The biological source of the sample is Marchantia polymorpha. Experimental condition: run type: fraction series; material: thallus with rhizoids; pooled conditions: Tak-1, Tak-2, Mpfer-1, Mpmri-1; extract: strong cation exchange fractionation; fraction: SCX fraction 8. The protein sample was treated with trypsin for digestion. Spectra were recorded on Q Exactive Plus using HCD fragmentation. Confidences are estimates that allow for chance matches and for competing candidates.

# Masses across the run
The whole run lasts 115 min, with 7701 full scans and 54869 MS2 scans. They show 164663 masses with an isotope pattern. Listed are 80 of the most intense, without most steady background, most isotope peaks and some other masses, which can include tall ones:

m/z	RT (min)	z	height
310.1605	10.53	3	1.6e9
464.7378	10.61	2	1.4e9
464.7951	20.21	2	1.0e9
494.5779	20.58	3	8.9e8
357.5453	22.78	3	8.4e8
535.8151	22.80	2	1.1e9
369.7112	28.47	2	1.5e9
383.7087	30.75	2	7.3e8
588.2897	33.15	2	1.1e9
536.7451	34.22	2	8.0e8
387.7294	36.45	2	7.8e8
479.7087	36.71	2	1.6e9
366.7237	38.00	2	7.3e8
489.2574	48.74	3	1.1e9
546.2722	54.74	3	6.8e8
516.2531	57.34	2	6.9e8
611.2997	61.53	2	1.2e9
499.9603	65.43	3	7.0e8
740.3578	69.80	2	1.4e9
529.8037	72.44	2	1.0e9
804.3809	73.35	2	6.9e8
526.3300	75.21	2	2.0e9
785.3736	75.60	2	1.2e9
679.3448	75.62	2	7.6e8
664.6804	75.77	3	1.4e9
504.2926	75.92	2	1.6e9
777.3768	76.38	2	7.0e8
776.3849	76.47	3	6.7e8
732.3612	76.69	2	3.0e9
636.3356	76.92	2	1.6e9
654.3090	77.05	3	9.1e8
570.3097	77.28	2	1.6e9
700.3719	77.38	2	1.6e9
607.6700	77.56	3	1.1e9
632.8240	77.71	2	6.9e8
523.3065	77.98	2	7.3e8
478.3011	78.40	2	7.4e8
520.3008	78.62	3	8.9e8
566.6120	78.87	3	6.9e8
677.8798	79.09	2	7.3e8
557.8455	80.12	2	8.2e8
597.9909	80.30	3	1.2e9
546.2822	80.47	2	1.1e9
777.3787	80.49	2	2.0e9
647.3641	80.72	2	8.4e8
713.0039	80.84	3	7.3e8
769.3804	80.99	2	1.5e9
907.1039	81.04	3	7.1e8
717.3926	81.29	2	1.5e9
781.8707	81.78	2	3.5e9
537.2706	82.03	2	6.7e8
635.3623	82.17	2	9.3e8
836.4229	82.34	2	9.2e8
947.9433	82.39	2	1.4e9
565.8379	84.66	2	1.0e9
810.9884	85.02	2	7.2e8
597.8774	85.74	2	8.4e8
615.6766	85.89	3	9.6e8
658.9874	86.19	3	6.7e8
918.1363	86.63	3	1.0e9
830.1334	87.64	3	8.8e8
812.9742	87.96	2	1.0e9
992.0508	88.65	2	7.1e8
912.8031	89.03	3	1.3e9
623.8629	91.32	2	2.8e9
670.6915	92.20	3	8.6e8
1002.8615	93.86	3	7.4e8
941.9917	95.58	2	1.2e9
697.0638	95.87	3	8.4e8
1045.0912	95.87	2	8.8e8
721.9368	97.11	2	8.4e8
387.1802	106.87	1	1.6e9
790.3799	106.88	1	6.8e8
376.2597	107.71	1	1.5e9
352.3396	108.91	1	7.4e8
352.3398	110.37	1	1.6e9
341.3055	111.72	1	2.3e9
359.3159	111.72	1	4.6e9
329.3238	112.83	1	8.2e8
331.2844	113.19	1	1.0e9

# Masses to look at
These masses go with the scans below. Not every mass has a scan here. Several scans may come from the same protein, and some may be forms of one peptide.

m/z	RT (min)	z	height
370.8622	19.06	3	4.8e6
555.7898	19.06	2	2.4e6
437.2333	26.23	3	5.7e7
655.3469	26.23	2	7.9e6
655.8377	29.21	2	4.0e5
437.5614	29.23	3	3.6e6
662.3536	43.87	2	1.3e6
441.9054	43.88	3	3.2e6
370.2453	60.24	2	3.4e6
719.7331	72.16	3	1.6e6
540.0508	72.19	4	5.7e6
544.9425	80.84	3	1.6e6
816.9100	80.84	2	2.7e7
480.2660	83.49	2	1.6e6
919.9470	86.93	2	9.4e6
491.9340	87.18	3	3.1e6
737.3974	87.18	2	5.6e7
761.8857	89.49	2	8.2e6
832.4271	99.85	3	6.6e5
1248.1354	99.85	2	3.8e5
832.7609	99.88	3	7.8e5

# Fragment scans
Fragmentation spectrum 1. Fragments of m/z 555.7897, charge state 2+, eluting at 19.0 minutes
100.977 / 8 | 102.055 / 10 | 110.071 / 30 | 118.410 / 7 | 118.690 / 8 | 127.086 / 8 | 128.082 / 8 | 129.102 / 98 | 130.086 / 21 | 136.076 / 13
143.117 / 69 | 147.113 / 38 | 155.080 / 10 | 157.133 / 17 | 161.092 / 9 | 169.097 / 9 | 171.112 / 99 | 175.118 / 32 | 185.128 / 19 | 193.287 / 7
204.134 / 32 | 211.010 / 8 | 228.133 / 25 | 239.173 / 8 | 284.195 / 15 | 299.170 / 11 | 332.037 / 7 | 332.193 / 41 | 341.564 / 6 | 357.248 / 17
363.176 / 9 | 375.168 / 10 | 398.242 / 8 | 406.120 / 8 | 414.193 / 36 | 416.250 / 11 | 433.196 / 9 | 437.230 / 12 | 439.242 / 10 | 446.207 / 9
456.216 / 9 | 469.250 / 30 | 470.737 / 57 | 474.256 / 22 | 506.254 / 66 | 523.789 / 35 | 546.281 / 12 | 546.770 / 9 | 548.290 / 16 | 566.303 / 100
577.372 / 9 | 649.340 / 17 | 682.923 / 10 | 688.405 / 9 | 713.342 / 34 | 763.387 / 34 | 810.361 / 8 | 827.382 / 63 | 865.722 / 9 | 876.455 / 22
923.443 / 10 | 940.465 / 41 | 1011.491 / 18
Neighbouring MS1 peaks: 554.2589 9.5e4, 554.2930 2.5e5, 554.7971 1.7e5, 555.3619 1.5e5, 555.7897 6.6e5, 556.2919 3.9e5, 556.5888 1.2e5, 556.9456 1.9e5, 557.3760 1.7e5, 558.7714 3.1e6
Peptide candidates:
1. VALNM[+15.9949]PHGAGK: 0.99
Annotated peaks: immonium H = 110.07 | y1-H2O = 129.10 | y1-NH3 = 130.09 | a2 = 143.12 | y1 = 147.11 | internal AL-CO = 157.13 | b2 = 171.11 | internal AL = 185.13 | y2 = 204.13 | internal LN = 228.13 | b3 = 284.20 | internal ALN = 299.17 | y4 = 332.19 | internal PHGA = 363.18 | internal LNM[+15.9949] = 375.17 | b4 = 398.24 | y8^2 = 414.19 | internal ALNM[+15.9949] = 446.21 | y5 = 469.25 | y9^2 = 470.74 | y10-CH4SO^2 = 474.26 | y10^2 = 506.25 | precursor-CH4SO^2 = 523.79 | y6 = 566.30 | y7-CH4SO = 649.34 | y7 = 713.34 | y8-CH4SO = 763.39 | y8-NH3 = 810.36 | y8 = 827.38 | y9-NH3 = 923.44 | y9 = 940.47

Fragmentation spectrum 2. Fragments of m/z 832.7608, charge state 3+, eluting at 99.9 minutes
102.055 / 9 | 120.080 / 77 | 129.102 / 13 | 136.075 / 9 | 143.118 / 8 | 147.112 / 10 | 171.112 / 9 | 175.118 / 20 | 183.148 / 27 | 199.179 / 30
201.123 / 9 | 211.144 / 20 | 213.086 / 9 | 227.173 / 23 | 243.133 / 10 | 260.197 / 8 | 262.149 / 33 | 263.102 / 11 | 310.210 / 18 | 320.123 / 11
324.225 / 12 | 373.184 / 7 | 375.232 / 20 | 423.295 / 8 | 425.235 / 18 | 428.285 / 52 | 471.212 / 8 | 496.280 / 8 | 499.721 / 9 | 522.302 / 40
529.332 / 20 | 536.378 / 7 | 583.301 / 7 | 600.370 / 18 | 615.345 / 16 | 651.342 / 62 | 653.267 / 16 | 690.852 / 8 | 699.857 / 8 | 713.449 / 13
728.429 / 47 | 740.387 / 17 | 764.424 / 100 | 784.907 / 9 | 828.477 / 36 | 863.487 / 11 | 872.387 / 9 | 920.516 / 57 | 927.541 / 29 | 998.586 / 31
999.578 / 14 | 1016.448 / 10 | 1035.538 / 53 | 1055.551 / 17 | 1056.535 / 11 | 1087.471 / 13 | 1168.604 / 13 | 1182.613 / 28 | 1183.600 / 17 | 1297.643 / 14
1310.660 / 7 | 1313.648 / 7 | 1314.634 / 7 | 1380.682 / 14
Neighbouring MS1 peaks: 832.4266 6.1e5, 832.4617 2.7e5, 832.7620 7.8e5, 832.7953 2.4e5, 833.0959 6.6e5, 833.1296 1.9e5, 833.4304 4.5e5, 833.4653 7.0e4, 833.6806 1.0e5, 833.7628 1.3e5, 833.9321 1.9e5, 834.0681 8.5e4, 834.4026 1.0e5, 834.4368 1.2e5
Peptide candidates:
1. LLPIVDASSSDSGAFDGVLEFLSR with an M+1 precursor: 0.99
Annotated peaks: immonium E = 102.06 | immonium F = 120.08 | y1 = 175.12 | internal LP-CO = 183.15 | a2 = 199.18 | internal LS = 201.12 | internal LP = 211.14 | b2 = 227.17 | internal LE = 243.13 | y2 = 262.15 | internal FD = 263.10 | internal PIV = 310.21 | internal FDG = 320.12 | b3 = 324.23 | y3 = 375.23 | internal LPIV = 423.30 | internal PIVD = 425.24 | y4 = 522.30 | b5 = 536.38 | y10-NH3^2 = 583.30 | y5 = 651.34 | y6 = 764.42 | y7 = 863.49 | y8 = 920.52 | y9 = 1035.54 | y10 = 1182.61 | y12 = 1310.66 | b14 = 1313.65 | y13-NH3 = 1380.68

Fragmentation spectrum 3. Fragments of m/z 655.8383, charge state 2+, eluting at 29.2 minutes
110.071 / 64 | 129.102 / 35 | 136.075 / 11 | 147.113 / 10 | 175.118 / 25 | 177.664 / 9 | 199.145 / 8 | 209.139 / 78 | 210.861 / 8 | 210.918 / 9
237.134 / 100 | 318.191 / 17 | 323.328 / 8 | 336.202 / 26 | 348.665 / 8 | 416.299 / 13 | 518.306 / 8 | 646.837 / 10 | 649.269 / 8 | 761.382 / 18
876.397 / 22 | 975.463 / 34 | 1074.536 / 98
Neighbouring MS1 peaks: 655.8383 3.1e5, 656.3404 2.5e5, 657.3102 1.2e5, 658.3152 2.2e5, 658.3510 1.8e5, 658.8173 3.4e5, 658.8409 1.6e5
Peptide candidates:
1. HVVVN[+0.9840]DDDLKR: 0.98
Annotated peaks: immonium H = 110.07 | y1 = 175.12 | internal VV = 199.15 | a2 = 209.14 | b2 = 237.13 | b3-H2O = 318.19 | b3 = 336.20 | y3 = 416.30 | precursor-H2O^2 = 646.84 | y6 = 761.38 | y7 = 876.40 | y8 = 975.46 | y9 = 1074.54

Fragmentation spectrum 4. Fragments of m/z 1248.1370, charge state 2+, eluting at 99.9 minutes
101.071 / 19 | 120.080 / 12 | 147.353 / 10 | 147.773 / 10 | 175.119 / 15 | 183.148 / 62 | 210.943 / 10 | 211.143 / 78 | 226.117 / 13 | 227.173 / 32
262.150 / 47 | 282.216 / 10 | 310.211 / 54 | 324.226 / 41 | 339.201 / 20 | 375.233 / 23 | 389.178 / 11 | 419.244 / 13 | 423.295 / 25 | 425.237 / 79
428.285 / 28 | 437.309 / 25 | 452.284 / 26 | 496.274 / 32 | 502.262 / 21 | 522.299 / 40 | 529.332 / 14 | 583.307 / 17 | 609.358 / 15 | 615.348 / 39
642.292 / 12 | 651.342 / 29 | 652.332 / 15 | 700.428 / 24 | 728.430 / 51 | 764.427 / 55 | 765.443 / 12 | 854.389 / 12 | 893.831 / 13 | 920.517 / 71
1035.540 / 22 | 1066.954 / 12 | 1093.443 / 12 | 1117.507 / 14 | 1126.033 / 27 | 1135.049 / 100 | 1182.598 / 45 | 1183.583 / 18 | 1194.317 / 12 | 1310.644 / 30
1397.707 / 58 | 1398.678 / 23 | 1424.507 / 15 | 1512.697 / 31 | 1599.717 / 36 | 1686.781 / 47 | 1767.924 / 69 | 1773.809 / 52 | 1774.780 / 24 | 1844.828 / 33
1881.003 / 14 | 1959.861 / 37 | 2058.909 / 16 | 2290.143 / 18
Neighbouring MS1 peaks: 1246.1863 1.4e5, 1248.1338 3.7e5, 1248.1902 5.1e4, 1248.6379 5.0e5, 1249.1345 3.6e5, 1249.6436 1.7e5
Peptide candidates:
1. LLPIVDASSSDSGAFDGVLEFLSR: 0.99
Annotated peaks: immonium F = 120.08 | y1 = 175.12 | internal LP-CO = 183.15 | internal LP = 211.14 | b2 = 227.17 | y2 = 262.15 | internal PIV = 310.21 | b3 = 324.23 | y3 = 375.23 | internal LPIV = 423.30 | internal PIVD = 425.24 | b4 = 437.31 | internal PIVDA = 496.27 | y4 = 522.30 | internal PIVDAS = 583.31 | y5 = 651.34 | y6 = 764.43 | y8 = 920.52 | y9 = 1035.54 | y22-H2O^2 = 1126.03 | y22^2 = 1135.05 | y10 = 1182.60 | y12 = 1310.64 | y13 = 1397.71 | y14 = 1512.70 | y16 = 1686.78 | y17 = 1773.81 | y18 = 1844.83 | y19 = 1959.86

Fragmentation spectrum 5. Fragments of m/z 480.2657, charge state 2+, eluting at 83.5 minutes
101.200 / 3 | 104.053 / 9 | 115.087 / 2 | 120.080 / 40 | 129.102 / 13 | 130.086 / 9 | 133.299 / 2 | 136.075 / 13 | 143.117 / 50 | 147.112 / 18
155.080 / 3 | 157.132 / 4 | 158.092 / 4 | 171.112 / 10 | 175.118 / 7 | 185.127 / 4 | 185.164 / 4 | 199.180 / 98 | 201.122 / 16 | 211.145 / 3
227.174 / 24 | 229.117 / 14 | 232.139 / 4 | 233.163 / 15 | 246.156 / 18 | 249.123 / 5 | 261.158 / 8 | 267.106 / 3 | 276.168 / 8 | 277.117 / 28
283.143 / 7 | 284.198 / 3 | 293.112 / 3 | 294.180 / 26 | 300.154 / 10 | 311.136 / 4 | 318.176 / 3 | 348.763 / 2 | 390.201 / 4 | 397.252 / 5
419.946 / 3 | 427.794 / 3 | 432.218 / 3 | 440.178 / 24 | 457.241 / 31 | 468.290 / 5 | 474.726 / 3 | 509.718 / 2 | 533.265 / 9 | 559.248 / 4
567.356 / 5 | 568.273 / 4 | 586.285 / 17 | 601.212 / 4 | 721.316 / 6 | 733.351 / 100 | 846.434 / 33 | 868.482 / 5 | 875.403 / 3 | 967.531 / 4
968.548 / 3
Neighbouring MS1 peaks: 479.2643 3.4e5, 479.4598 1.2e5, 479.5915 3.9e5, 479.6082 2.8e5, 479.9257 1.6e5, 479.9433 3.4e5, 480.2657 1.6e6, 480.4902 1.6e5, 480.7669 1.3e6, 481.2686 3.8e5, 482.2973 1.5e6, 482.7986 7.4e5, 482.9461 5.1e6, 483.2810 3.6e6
Peptide candidates:
1. LLFEYFK: 0.99
Annotated peaks: immonium F = 120.08 | y1-H2O = 129.10 | y1-NH3 = 130.09 | immonium Y = 136.08 | y1 = 147.11 | a2 = 199.18 | b2 = 227.17 | internal LF-CO = 233.16 | internal FE-CO = 249.12 | internal LF = 261.16 | y2-H2O = 276.17 | internal FE = 277.12 | internal YF-CO = 283.14 | internal EY = 293.11 | y2 = 294.18 | internal YF = 311.14 | internal LFE = 390.20 | internal FEY = 440.18 | y3 = 457.24 | y4-H2O = 568.27 | y4 = 586.29 | y5 = 733.35 | y6 = 846.43

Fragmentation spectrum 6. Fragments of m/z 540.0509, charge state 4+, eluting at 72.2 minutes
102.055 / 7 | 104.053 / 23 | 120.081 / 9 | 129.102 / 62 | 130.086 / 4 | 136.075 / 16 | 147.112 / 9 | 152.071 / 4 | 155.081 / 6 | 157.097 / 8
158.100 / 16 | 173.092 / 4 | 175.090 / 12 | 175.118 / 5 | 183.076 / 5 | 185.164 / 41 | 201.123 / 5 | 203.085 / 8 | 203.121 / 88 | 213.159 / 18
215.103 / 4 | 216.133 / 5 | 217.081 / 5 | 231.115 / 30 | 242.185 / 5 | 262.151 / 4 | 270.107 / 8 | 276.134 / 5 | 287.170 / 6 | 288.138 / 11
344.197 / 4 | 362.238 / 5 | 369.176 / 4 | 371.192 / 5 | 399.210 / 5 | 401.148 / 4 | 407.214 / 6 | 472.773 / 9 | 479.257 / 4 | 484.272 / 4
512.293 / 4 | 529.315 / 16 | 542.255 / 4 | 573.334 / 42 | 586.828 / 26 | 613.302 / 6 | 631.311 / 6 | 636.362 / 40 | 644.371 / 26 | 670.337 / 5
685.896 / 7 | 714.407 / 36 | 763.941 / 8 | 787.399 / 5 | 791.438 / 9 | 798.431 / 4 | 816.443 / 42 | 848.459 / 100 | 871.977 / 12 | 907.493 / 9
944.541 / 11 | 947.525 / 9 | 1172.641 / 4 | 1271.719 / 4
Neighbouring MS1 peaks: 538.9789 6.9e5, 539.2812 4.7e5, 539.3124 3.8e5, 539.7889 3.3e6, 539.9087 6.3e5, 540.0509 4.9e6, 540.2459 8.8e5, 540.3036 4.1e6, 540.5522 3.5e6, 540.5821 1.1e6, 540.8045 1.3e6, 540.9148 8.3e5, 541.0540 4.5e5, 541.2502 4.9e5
Peptide candidates:
1. VIMASEVGVVDIKPEEVSKK: 0.99
Annotated peaks: immonium E = 102.06 | immonium M = 104.05 | y1-H2O = 129.10 | y1-NH3 = 130.09 | y1 = 147.11 | internal VG = 157.10 | internal MA-CO = 175.09 | a2 = 185.16 | internal MA = 203.09 | b2 = 213.16 | internal VD = 215.10 | internal SK = 216.13 | internal SE = 217.08 | internal IK = 242.19 | b3 = 344.20 | y3 = 362.24 | internal GVVD = 371.19 | y8^2 = 472.77 | y9^2 = 529.32 | y10^2 = 586.83 | b6-H2O = 613.30 | b6 = 631.31 | y11^2 = 636.36 | internal PEEVSK = 670.34 | y12^2 = 685.90 | y13^2 = 714.41 | y14^2 = 763.94 | b8 = 787.40 | y7-H2O = 798.43 | y7 = 816.44 | y16^2 = 871.98 | y17^2 = 907.49 | y8 = 944.54 | y10 = 1172.64 | y11 = 1271.72

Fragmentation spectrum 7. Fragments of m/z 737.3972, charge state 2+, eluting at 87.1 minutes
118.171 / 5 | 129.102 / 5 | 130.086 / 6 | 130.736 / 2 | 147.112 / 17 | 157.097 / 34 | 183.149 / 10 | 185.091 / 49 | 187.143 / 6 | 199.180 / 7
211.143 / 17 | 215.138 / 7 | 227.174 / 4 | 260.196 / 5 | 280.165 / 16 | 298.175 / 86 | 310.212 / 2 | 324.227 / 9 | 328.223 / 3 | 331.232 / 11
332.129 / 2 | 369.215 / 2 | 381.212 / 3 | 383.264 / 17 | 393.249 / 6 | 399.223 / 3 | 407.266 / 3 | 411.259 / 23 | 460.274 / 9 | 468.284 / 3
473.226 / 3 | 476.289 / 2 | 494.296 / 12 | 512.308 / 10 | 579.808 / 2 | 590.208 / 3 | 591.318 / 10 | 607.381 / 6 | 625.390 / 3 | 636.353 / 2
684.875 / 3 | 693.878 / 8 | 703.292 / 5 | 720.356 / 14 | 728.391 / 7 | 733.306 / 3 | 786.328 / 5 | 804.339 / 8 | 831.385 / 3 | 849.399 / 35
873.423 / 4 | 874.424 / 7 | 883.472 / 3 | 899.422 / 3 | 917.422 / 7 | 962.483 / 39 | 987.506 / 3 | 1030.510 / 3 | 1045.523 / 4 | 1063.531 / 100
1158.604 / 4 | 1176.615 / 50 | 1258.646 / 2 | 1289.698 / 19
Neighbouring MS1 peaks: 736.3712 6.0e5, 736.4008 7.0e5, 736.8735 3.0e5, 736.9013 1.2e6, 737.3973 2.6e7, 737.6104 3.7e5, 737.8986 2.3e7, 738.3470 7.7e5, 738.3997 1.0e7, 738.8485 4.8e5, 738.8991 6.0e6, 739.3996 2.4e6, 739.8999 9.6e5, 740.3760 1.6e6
Peptide candidates:
1. SPLLTLEEMEAIK: 0.99
Annotated peaks: y1-H2O = 129.10 | y1-NH3 = 130.09 | y1 = 147.11 | a2 = 157.10 | internal PL-CO = 183.15 | b2 = 185.09 | internal LT-CO = 187.14 | internal LL-CO = 199.18 | internal PL = 211.14 | internal LT = 215.14 | internal LL = 227.17 | y2 = 260.20 | b3-H2O = 280.17 | b3 = 298.18 | internal LLT-H2O = 310.21 | internal PLL = 324.23 | internal LLT = 328.22 | y3 = 331.23 | internal MEA = 332.13 | a4 = 383.26 | b4-H2O = 393.25 | b4 = 411.26 | y4 = 460.27 | internal TLEE = 473.23 | b5-H2O = 494.30 | b5 = 512.31 | y10-H2O^2 = 579.81 | y5 = 591.32 | b6-H2O = 607.38 | b6 = 625.39 | y11-H2O^2 = 636.35 | y12-H2O^2 = 684.88 | y12^2 = 693.88 | y6 = 720.36 | precursor-H2O^2 = 728.39 | y7-H2O = 831.39 | y7 = 849.40 | b8 = 883.47 | y8 = 962.48 | y9-H2O = 1045.52 | y9 = 1063.53 | y10-H2O = 1158.60 | y10 = 1176.62 | y11 = 1289.70

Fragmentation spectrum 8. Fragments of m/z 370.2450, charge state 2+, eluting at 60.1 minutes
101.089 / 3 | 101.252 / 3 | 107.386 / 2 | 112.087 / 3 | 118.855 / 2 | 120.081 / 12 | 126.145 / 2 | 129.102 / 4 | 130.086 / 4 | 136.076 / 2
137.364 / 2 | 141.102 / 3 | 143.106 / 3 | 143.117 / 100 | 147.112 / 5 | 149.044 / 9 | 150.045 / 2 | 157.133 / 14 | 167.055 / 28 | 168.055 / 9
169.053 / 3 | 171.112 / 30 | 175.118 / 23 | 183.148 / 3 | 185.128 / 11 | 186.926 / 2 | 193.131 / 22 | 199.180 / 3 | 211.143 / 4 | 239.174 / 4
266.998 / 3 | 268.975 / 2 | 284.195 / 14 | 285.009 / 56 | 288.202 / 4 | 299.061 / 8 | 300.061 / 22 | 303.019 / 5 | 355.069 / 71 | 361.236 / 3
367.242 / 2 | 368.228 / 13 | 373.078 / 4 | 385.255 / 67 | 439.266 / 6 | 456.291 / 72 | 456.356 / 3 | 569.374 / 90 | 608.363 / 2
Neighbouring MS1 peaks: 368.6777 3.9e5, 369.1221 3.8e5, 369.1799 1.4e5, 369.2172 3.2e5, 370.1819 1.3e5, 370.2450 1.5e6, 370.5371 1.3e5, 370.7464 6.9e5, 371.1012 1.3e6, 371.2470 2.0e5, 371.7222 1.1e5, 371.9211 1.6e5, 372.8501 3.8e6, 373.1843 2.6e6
Peptide candidates:
1. GLLAPLR: 0.80
2. other: 0.20
Annotated peaks: immonium R-NH3 = 112.09 | a2 = 143.12 | internal LA-CO = 157.13 | b2 = 171.11 | y1 = 175.12 | internal PL-CO = 183.15 | internal LA = 185.13 | internal PL = 211.14 | b3 = 284.20 | y2 = 288.20 | precursor-H2O^2 = 361.24 | y3-H2O = 367.24 | y3-NH3 = 368.23 | y3 = 385.26 | y4-NH3 = 439.27 | y4 = 456.29 | y5 = 569.37

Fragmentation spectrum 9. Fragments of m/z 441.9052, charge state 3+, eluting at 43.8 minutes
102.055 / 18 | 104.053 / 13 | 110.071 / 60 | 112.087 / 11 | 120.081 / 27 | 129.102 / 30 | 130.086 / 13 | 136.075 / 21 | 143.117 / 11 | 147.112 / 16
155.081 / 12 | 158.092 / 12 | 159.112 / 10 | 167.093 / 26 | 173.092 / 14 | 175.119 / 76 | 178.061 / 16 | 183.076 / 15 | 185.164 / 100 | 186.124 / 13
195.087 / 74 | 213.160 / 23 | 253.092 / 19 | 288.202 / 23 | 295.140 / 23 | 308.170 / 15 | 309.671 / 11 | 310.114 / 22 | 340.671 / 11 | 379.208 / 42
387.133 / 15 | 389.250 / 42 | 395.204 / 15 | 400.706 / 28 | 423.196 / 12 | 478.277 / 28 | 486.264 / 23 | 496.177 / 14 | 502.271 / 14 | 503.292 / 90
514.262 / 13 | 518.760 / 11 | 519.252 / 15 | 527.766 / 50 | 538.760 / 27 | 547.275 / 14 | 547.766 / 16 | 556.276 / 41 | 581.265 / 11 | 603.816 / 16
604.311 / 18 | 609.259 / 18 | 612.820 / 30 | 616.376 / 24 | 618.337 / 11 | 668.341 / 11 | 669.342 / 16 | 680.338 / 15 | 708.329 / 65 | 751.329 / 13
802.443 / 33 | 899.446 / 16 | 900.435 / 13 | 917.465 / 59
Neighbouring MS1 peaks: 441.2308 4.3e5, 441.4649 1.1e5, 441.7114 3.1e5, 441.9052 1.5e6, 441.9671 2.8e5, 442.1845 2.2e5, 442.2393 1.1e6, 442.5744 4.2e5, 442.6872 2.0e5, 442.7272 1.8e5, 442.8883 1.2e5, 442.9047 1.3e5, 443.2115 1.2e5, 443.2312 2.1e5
Peptide candidates:
1. VLGHN[+0.9840]GEINTLR: 0.99
Annotated peaks: immonium E = 102.06 | immonium H = 110.07 | immonium R-NH3 = 112.09 | y1-NH3 = 158.09 | internal GH-CO = 167.09 | y1 = 175.12 | a2 = 185.16 | y3-H2O^2 = 186.12 | internal GH = 195.09 | b2 = 213.16 | internal HN[+0.9840] = 253.09 | y2 = 288.20 | internal LGH = 308.17 | internal GHN[+0.9840] = 310.11 | y3 = 389.25 | internal LGHN[+0.9840] = 423.20 | y4-NH3 = 486.26 | y4 = 503.29 | b10^2 = 518.76 | y9-NH3^2 = 519.25 | y9^2 = 527.77 | y10-H2O^2 = 547.28 | y10-NH3^2 = 547.77 | y10^2 = 556.28 | y11-H2O^2 = 603.82 | y11-NH3^2 = 604.31 | y11^2 = 612.82 | y5 = 616.38 | a7 = 680.34 | b7 = 708.33 | y7 = 802.44 | y8-NH3 = 900.44 | y8 = 917.47

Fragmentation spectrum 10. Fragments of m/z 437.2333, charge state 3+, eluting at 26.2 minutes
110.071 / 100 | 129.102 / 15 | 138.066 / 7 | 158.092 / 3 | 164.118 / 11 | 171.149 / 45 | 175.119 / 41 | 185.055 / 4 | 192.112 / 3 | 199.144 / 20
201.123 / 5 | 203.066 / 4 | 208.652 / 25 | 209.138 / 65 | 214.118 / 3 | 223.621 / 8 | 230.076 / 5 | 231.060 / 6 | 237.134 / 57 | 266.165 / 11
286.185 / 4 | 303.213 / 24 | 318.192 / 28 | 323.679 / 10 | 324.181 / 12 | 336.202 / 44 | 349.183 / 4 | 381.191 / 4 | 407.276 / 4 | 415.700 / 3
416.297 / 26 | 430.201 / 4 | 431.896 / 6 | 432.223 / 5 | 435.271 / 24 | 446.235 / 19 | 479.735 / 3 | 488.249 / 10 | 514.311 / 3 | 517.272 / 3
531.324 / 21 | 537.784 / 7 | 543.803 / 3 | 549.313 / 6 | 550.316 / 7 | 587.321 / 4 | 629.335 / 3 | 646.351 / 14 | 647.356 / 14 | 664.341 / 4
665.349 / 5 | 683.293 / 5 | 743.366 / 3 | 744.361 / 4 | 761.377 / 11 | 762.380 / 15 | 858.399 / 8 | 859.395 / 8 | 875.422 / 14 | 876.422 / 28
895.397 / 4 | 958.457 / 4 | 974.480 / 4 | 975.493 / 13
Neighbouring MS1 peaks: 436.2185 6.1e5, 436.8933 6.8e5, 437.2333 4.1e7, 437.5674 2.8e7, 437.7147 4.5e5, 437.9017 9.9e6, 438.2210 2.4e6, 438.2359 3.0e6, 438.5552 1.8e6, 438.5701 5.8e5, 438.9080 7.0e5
Compared with scan 3, this peptide measures about 0.98 Da lighter. The peaks in common include scan 3's b2, b3, y1, y3 and y6. Shifted by that mass: scan 3's y7 to 875.42, y8 to 974.48.
Peptide candidates:
1. HVVVNDDDLKR: 0.99
Annotated peaks: immonium H = 110.07 | y1-NH3 = 158.09 | internal VV-CO = 171.15 | y1 = 175.12 | internal VV = 199.14 | internal DD-CO = 203.07 | y3^2 = 208.65 | a2 = 209.14 | internal VN = 214.12 | internal ND = 230.08 | internal DD = 231.06 | b2 = 237.13 | y4^2 = 266.17 | y2-NH3 = 286.19 | y2 = 303.21 | b3-H2O = 318.19 | y5^2 = 323.68 | b3 = 336.20 | y6^2 = 381.19 | a4 = 407.28 | y3 = 416.30 | b4 = 435.27 | y4 = 531.32 | b5 = 549.31 | y5 = 646.35 | b6 = 664.34 | y6-H2O = 743.37 | y6 = 761.38 | y7-NH3 = 858.40 | y7-NH3 M+1 = 859.40 | y7 = 875.42 | y8 = 974.48
Probable co-eluting peptide: LSEHSELAPSSR [z=3] - b2 = 201.12 | y3 = 349.18 | y4 = 446.24 | y5 = 517.27 | b6 = 683.29

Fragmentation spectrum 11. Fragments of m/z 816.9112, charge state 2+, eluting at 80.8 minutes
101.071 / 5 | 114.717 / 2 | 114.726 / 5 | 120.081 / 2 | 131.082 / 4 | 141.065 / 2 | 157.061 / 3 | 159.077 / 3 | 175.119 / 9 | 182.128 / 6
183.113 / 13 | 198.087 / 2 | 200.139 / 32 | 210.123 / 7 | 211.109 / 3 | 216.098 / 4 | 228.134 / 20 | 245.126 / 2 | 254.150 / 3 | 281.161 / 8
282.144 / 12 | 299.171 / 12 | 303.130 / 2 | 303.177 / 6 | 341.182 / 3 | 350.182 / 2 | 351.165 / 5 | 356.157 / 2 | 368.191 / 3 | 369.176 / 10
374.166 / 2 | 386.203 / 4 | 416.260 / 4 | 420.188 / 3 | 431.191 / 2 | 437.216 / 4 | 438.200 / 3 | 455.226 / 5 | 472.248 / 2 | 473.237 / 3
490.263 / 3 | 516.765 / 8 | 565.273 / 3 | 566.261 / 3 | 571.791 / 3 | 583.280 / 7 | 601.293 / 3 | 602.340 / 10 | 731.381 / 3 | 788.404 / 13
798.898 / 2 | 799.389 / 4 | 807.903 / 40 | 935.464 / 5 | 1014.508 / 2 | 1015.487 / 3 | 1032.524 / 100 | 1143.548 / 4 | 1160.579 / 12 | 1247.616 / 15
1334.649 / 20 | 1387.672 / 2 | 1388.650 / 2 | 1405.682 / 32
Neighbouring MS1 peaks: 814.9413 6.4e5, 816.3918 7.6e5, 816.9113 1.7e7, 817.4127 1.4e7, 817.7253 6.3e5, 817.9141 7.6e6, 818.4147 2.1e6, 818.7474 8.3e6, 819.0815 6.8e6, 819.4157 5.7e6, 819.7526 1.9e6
Peptide candidates:
1. QVASSQPFGEWLQR: 0.99
Annotated peaks: a1 = 101.07 | immonium F = 120.08 | internal AS-CO = 131.08 | internal AS-H2O = 141.07 | internal AS = 159.08 | y1 = 175.12 | internal SQ-H2O = 198.09 | a2 = 200.14 | b2-H2O = 210.12 | b2-NH3 = 211.11 | internal SQ = 216.10 | b2 = 228.13 | internal PF = 245.13 | b3-H2O = 281.16 | b3-NH3 = 282.14 | b3 = 299.17 | internal SSQ = 303.13 | y2 = 303.18 | b4-H2O = 368.19 | b4-NH3 = 369.18 | internal ASSQ = 374.17 | b4 = 386.20 | y3 = 416.26 | internal PFGE = 431.19 | b5-H2O = 455.23 | b5 = 473.24 | y8^2 = 516.77 | y9-H2O^2 = 571.79 | b6-H2O = 583.28 | b6 = 601.29 | y4 = 602.34 | y5 = 731.38 | y6 = 788.40 | precursor-H2O^2 = 807.90 | y7 = 935.46 | y8-H2O = 1014.51 | y8 = 1032.52 | y9-NH3 = 1143.55 | y9 = 1160.58 | y10 = 1247.62 | y11 = 1334.65 | y12-H2O = 1387.67 | y12-NH3 = 1388.65 | y12 = 1405.68

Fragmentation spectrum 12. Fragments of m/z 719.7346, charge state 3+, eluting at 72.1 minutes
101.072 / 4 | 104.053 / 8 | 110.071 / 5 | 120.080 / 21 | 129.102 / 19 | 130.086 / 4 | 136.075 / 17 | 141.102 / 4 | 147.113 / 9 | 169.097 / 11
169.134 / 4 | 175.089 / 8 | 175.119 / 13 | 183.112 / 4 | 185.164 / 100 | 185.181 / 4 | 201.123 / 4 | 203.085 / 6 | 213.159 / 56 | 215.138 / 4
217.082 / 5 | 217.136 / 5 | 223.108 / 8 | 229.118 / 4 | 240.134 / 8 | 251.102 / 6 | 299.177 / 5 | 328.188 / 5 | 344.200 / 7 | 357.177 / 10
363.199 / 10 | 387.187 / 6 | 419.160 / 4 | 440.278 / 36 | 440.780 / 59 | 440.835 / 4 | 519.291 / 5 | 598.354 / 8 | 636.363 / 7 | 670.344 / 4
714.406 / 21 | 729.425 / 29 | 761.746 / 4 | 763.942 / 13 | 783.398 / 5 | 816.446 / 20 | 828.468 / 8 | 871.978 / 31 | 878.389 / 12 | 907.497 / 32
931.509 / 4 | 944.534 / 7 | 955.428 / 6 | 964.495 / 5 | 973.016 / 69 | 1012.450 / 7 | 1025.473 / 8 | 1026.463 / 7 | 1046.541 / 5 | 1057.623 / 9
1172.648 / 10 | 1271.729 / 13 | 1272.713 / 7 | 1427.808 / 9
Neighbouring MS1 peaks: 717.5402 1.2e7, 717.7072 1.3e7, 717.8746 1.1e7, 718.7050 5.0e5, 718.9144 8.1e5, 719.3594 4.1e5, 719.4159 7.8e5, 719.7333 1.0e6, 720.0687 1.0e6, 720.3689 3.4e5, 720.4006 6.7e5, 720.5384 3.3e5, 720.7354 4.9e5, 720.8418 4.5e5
Same neutral mass as scan 6, at another charge and at about the same time. Recurring here: that scan's y8, y10, y11, y11^2, y13^2, y14^2, y16^2 and y17^2.
Peptide candidates:
1. VIMASEVGVVDIKPEEVSKK: 0.99
Annotated peaks: immonium M = 104.05 | y1-H2O = 129.10 | y1-NH3 = 130.09 | y1 = 147.11 | internal MA-CO = 175.09 | a2 = 185.16 | internal EV-CO = 201.12 | internal MA = 203.09 | b2 = 213.16 | internal SE = 217.08 | internal EV = 229.12 | internal VDI = 328.19 | b3 = 344.20 | internal ASEV = 387.19 | internal MASE = 419.16 | y11^2 = 636.36 | internal PEEVSK = 670.34 | y13^2 = 714.41 | y14^2 = 763.94 | y7 = 816.45 | y15^2 = 828.47 | y16^2 = 871.98 | y17^2 = 907.50 | y8 = 944.53 | y18^2 = 973.02 | y9 = 1057.62 | y10 = 1172.65 | y11 = 1271.73 | y13 = 1427.81

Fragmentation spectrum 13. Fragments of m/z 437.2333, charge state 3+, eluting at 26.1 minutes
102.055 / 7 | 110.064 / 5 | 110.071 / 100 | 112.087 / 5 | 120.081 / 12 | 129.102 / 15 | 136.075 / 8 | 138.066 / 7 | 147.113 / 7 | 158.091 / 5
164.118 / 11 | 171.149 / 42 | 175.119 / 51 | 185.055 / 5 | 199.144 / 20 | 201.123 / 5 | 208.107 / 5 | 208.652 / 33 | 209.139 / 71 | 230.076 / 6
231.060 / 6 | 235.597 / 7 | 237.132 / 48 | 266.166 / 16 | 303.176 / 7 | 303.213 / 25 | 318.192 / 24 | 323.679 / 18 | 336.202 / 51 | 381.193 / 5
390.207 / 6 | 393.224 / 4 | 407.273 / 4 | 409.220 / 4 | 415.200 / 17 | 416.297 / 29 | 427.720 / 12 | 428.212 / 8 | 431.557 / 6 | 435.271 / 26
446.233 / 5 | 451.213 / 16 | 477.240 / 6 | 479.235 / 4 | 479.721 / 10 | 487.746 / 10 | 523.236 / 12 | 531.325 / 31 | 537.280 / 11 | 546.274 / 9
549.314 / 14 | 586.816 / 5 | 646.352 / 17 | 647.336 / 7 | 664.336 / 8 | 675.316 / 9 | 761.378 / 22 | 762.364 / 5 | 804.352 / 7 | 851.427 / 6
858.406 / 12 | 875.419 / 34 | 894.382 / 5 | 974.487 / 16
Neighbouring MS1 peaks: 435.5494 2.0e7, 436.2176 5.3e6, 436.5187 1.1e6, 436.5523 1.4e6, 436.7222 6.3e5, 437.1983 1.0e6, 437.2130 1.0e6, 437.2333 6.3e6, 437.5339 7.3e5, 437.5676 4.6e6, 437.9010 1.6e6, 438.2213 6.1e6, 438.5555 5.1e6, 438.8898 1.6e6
The same precursor as scan 10 and at about the same time. The peaks in common include that scan's y4, y4^2, y5, y5^2, y6, y6^2, y7 and y8.
Peptide candidates:
1. HVVVNDDDLKR: 0.99
Annotated peaks: b2-H2O^2 = 110.06 | immonium H = 110.07 | immonium R-NH3 = 112.09 | y1-NH3 = 158.09 | internal VV-CO = 171.15 | y1 = 175.12 | internal VV = 199.14 | y3^2 = 208.65 | a2 = 209.14 | internal ND = 230.08 | internal DD = 231.06 | b2 = 237.13 | y4^2 = 266.17 | y2 = 303.21 | b3-H2O = 318.19 | y5^2 = 323.68 | b3 = 336.20 | y6^2 = 381.19 | a4 = 407.27 | y3 = 416.30 | internal VVND = 428.21 | precursor-NH3^3 = 431.56 | b4 = 435.27 | y8-NH3^2 = 479.24 | y8^2 = 487.75 | y4 = 531.33 | y9^2 = 537.28 | b5 = 549.31 | y10^2 = 586.82 | y5 = 646.35 | b6 = 664.34 | y6 = 761.38 | y7 = 875.42 | b8 = 894.38 | y8 = 974.49

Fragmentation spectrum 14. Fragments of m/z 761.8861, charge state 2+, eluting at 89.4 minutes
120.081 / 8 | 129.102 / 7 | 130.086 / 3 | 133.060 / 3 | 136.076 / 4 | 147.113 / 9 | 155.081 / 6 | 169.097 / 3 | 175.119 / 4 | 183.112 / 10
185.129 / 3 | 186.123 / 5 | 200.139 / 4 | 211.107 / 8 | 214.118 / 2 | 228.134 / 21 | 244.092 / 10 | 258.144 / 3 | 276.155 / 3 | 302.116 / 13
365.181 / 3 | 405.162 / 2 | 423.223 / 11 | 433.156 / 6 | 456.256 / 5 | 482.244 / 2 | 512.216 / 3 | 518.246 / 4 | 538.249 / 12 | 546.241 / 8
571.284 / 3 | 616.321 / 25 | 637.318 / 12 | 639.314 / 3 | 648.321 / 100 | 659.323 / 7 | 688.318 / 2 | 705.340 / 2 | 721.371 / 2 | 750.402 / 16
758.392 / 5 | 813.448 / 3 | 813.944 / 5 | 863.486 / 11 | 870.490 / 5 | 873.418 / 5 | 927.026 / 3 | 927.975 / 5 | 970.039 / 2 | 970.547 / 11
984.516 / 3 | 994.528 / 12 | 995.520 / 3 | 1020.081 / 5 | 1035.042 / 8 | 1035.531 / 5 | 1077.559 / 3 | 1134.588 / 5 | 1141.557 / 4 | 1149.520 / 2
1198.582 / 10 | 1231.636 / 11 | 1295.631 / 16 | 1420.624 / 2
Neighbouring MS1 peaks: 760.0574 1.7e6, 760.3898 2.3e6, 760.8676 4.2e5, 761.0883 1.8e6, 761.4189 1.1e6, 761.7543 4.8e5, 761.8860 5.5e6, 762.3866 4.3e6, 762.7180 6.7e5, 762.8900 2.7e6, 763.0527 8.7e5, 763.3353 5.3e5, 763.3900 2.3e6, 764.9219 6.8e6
Peptide candidates:
1. LNPGM[+15.9949]MLLVDFEK: 0.99
Annotated peaks: immonium F = 120.08 | y1-H2O = 129.10 | y1-NH3 = 130.09 | y1 = 147.11 | internal PG = 155.08 | a2 = 200.14 | b2-NH3 = 211.11 | b2 = 228.13 | y2-H2O = 258.14 | y2 = 276.16 | internal PGM[+15.9949] = 302.12 | b4-NH3 = 365.18 | y3 = 423.22 | internal PGM[+15.9949]M = 433.16 | b5-NH3 = 512.22 | y4 = 538.25 | internal PGM[+15.9949]ML = 546.24 | y9^2 = 571.28 | y11-CH4SO^2 = 616.32 | y5 = 637.32 | y11-H2O^2 = 639.31 | y11^2 = 648.32 | internal PGM[+15.9949]MLL = 659.32 | y12^2 = 705.34 | y6 = 750.40 | y7 = 863.49 | y8 = 994.53 | y9-CH4SO = 1077.56 | y10-CH4SO = 1134.59 | y9 = 1141.56 | y10 = 1198.58 | y11-CH4SO = 1231.64 | y11 = 1295.63

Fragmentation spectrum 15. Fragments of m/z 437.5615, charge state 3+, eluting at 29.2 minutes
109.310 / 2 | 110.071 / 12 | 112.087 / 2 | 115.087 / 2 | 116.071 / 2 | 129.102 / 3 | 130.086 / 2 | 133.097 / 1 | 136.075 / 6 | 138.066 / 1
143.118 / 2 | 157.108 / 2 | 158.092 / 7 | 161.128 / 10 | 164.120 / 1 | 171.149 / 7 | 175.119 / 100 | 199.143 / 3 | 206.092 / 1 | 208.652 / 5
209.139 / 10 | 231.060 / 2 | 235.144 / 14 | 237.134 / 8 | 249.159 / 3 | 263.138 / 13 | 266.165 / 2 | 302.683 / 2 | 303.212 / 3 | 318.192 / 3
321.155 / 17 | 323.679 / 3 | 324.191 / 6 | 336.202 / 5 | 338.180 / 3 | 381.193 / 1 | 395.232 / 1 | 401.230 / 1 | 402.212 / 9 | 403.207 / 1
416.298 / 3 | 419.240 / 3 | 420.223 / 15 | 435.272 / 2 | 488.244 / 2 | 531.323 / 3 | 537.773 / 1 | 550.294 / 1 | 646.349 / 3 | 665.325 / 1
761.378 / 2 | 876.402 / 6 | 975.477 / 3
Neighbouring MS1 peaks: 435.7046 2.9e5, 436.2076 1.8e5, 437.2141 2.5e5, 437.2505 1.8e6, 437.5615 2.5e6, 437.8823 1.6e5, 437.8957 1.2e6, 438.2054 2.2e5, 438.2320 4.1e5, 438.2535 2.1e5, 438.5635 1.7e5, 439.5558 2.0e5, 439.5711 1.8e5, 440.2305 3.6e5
The same neutral mass as scan 3, at another charge and at about the same time. Recurring here: that scan's b2, b3, y1, y3, y6, y7 and y8.
Peptide candidates:
1. HVVVN[+0.9840]DDDLKR: 0.99
Annotated peaks: immonium H = 110.07 | immonium R-NH3 = 112.09 | y1-H2O = 157.11 | y1-NH3 = 158.09 | internal VV-CO = 171.15 | y1 = 175.12 | internal VV = 199.14 | y3^2 = 208.65 | a2 = 209.14 | internal N[+0.9840]D = 231.06 | b2 = 237.13 | y4^2 = 266.17 | y2 = 303.21 | b3-H2O = 318.19 | y5^2 = 323.68 | b3 = 336.20 | y6^2 = 381.19 | y3 = 416.30 | b4 = 435.27 | y8^2 = 488.24 | y4 = 531.32 | y9^2 = 537.77 | b5 = 550.29 | y5 = 646.35 | b6 = 665.33 | y6 = 761.38 | y7 = 876.40 | y8 = 975.48

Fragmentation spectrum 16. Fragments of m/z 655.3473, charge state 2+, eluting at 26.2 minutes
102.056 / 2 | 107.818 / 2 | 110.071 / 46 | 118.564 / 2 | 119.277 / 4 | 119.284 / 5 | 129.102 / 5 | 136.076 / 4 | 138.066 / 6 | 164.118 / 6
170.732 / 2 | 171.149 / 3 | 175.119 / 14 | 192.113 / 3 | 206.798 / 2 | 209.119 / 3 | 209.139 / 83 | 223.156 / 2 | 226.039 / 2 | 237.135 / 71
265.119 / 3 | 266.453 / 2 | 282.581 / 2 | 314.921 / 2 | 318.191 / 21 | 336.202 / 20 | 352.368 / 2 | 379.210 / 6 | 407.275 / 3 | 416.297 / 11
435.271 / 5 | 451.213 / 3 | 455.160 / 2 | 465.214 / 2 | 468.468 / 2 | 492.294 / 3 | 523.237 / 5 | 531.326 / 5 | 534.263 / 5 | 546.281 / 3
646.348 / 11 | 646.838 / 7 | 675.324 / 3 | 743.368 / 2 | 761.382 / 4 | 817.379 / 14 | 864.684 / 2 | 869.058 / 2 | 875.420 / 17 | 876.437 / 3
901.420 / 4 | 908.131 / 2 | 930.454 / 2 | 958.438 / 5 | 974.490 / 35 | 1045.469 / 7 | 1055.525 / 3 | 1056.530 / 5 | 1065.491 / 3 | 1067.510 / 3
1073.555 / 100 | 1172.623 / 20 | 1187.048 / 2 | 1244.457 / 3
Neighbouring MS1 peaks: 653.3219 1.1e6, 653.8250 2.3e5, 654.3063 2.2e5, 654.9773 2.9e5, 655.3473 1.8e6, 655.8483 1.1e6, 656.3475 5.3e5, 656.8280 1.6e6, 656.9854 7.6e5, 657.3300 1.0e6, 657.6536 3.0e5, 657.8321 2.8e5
Same neutral mass as scan 10, in a different charge state and at about the same time. The peaks in common include that scan's b4, y1, y3, y4, y5, y6, y7 and y8.
Peptide candidates:
1. HVVVNDDDLKR: 0.99
Annotated peaks: immonium H = 110.07 | y1 = 175.12 | a2 = 209.14 | b2 = 237.14 | b3-H2O = 318.19 | b3 = 336.20 | a4 = 407.28 | y3 = 416.30 | b4 = 435.27 | y4 = 531.33 | y5 = 646.35 | precursor-NH3^2 = 646.84 | y6-H2O = 743.37 | y6 = 761.38 | y7 = 875.42 | y8 = 974.49 | y9-NH3 = 1056.53 | y9 = 1073.56 | y10 = 1172.62

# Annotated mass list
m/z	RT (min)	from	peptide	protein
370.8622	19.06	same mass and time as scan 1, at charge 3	VALNM[+15.9949]PHGAGK	glutamate synthase (NADH) (A0AAF6AU64)
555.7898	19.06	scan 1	VALNM[+15.9949]PHGAGK	glutamate synthase (NADH) (A0AAF6AU64)
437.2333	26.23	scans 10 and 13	HVVVNDDDLKR	glutamate synthase (NADH) (A0AAF6AU64)
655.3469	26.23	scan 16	HVVVNDDDLKR	glutamate synthase (NADH) (A0AAF6AU64)
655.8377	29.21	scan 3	HVVVN[+0.9840]DDDLKR	glutamate synthase (NADH) (A0AAF6AU64)
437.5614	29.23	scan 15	HVVVN[+0.9840]DDDLKR	glutamate synthase (NADH) (A0AAF6AU64)
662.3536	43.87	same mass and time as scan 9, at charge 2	VLGHN[+0.9840]GEINTLR	glutamate synthase (NADH) (A0AAF6AU64)
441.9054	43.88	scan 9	VLGHN[+0.9840]GEINTLR	glutamate synthase (NADH) (A0AAF6AU64)
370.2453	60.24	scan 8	GLLAPLR (uncertain)	glutamate synthase (NADH) (A0AAF6AU64), if the peptide is right
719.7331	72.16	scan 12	VIMASEVGVVDIKPEEVSKK	glutamate synthase (NADH) (A0AAF6AU64)
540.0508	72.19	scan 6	VIMASEVGVVDIKPEEVSKK	glutamate synthase (NADH) (A0AAF6AU64)
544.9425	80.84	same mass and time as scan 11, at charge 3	QVASSQPFGEWLQR	glutamate synthase (NADH) (A0AAF6AU64)
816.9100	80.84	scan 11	QVASSQPFGEWLQR	glutamate synthase (NADH) (A0AAF6AU64)
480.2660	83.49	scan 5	LLFEYFK	glutamate synthase (NADH) (A0AAF6AU64)
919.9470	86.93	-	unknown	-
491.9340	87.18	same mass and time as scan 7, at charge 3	SPLLTLEEMEAIK	glutamate synthase (NADH) (A0AAF6AU64)
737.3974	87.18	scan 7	SPLLTLEEMEAIK	glutamate synthase (NADH) (A0AAF6AU64)
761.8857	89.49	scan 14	LNPGM[+15.9949]MLLVDFEK	glutamate synthase (NADH) (A0AAF6AU64)
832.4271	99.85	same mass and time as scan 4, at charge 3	LLPIVDASSSDSGAFDGVLEFLSR	glutamate synthase (NADH) (A0AAF6AU64)
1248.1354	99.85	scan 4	LLPIVDASSSDSGAFDGVLEFLSR	glutamate synthase (NADH) (A0AAF6AU64)
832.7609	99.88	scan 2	LLPIVDASSSDSGAFDGVLEFLSR with an M+1 precursor	glutamate synthase (NADH) (A0AAF6AU64)

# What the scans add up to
- Scans 1, 2, 3, 4, 5, 6, 7, 9, 10, 11, 12, 13, 14, 15 and 16: 9 peptides of glutamate synthase (NADH) (Mp_1g25420, A0AAF6AU64). These scans cover residues 300-310, 373-384, 412-435, 512-531, 534-571, 661-667 and 714-726 of its 2331 residues. Scan 8 may belong here too.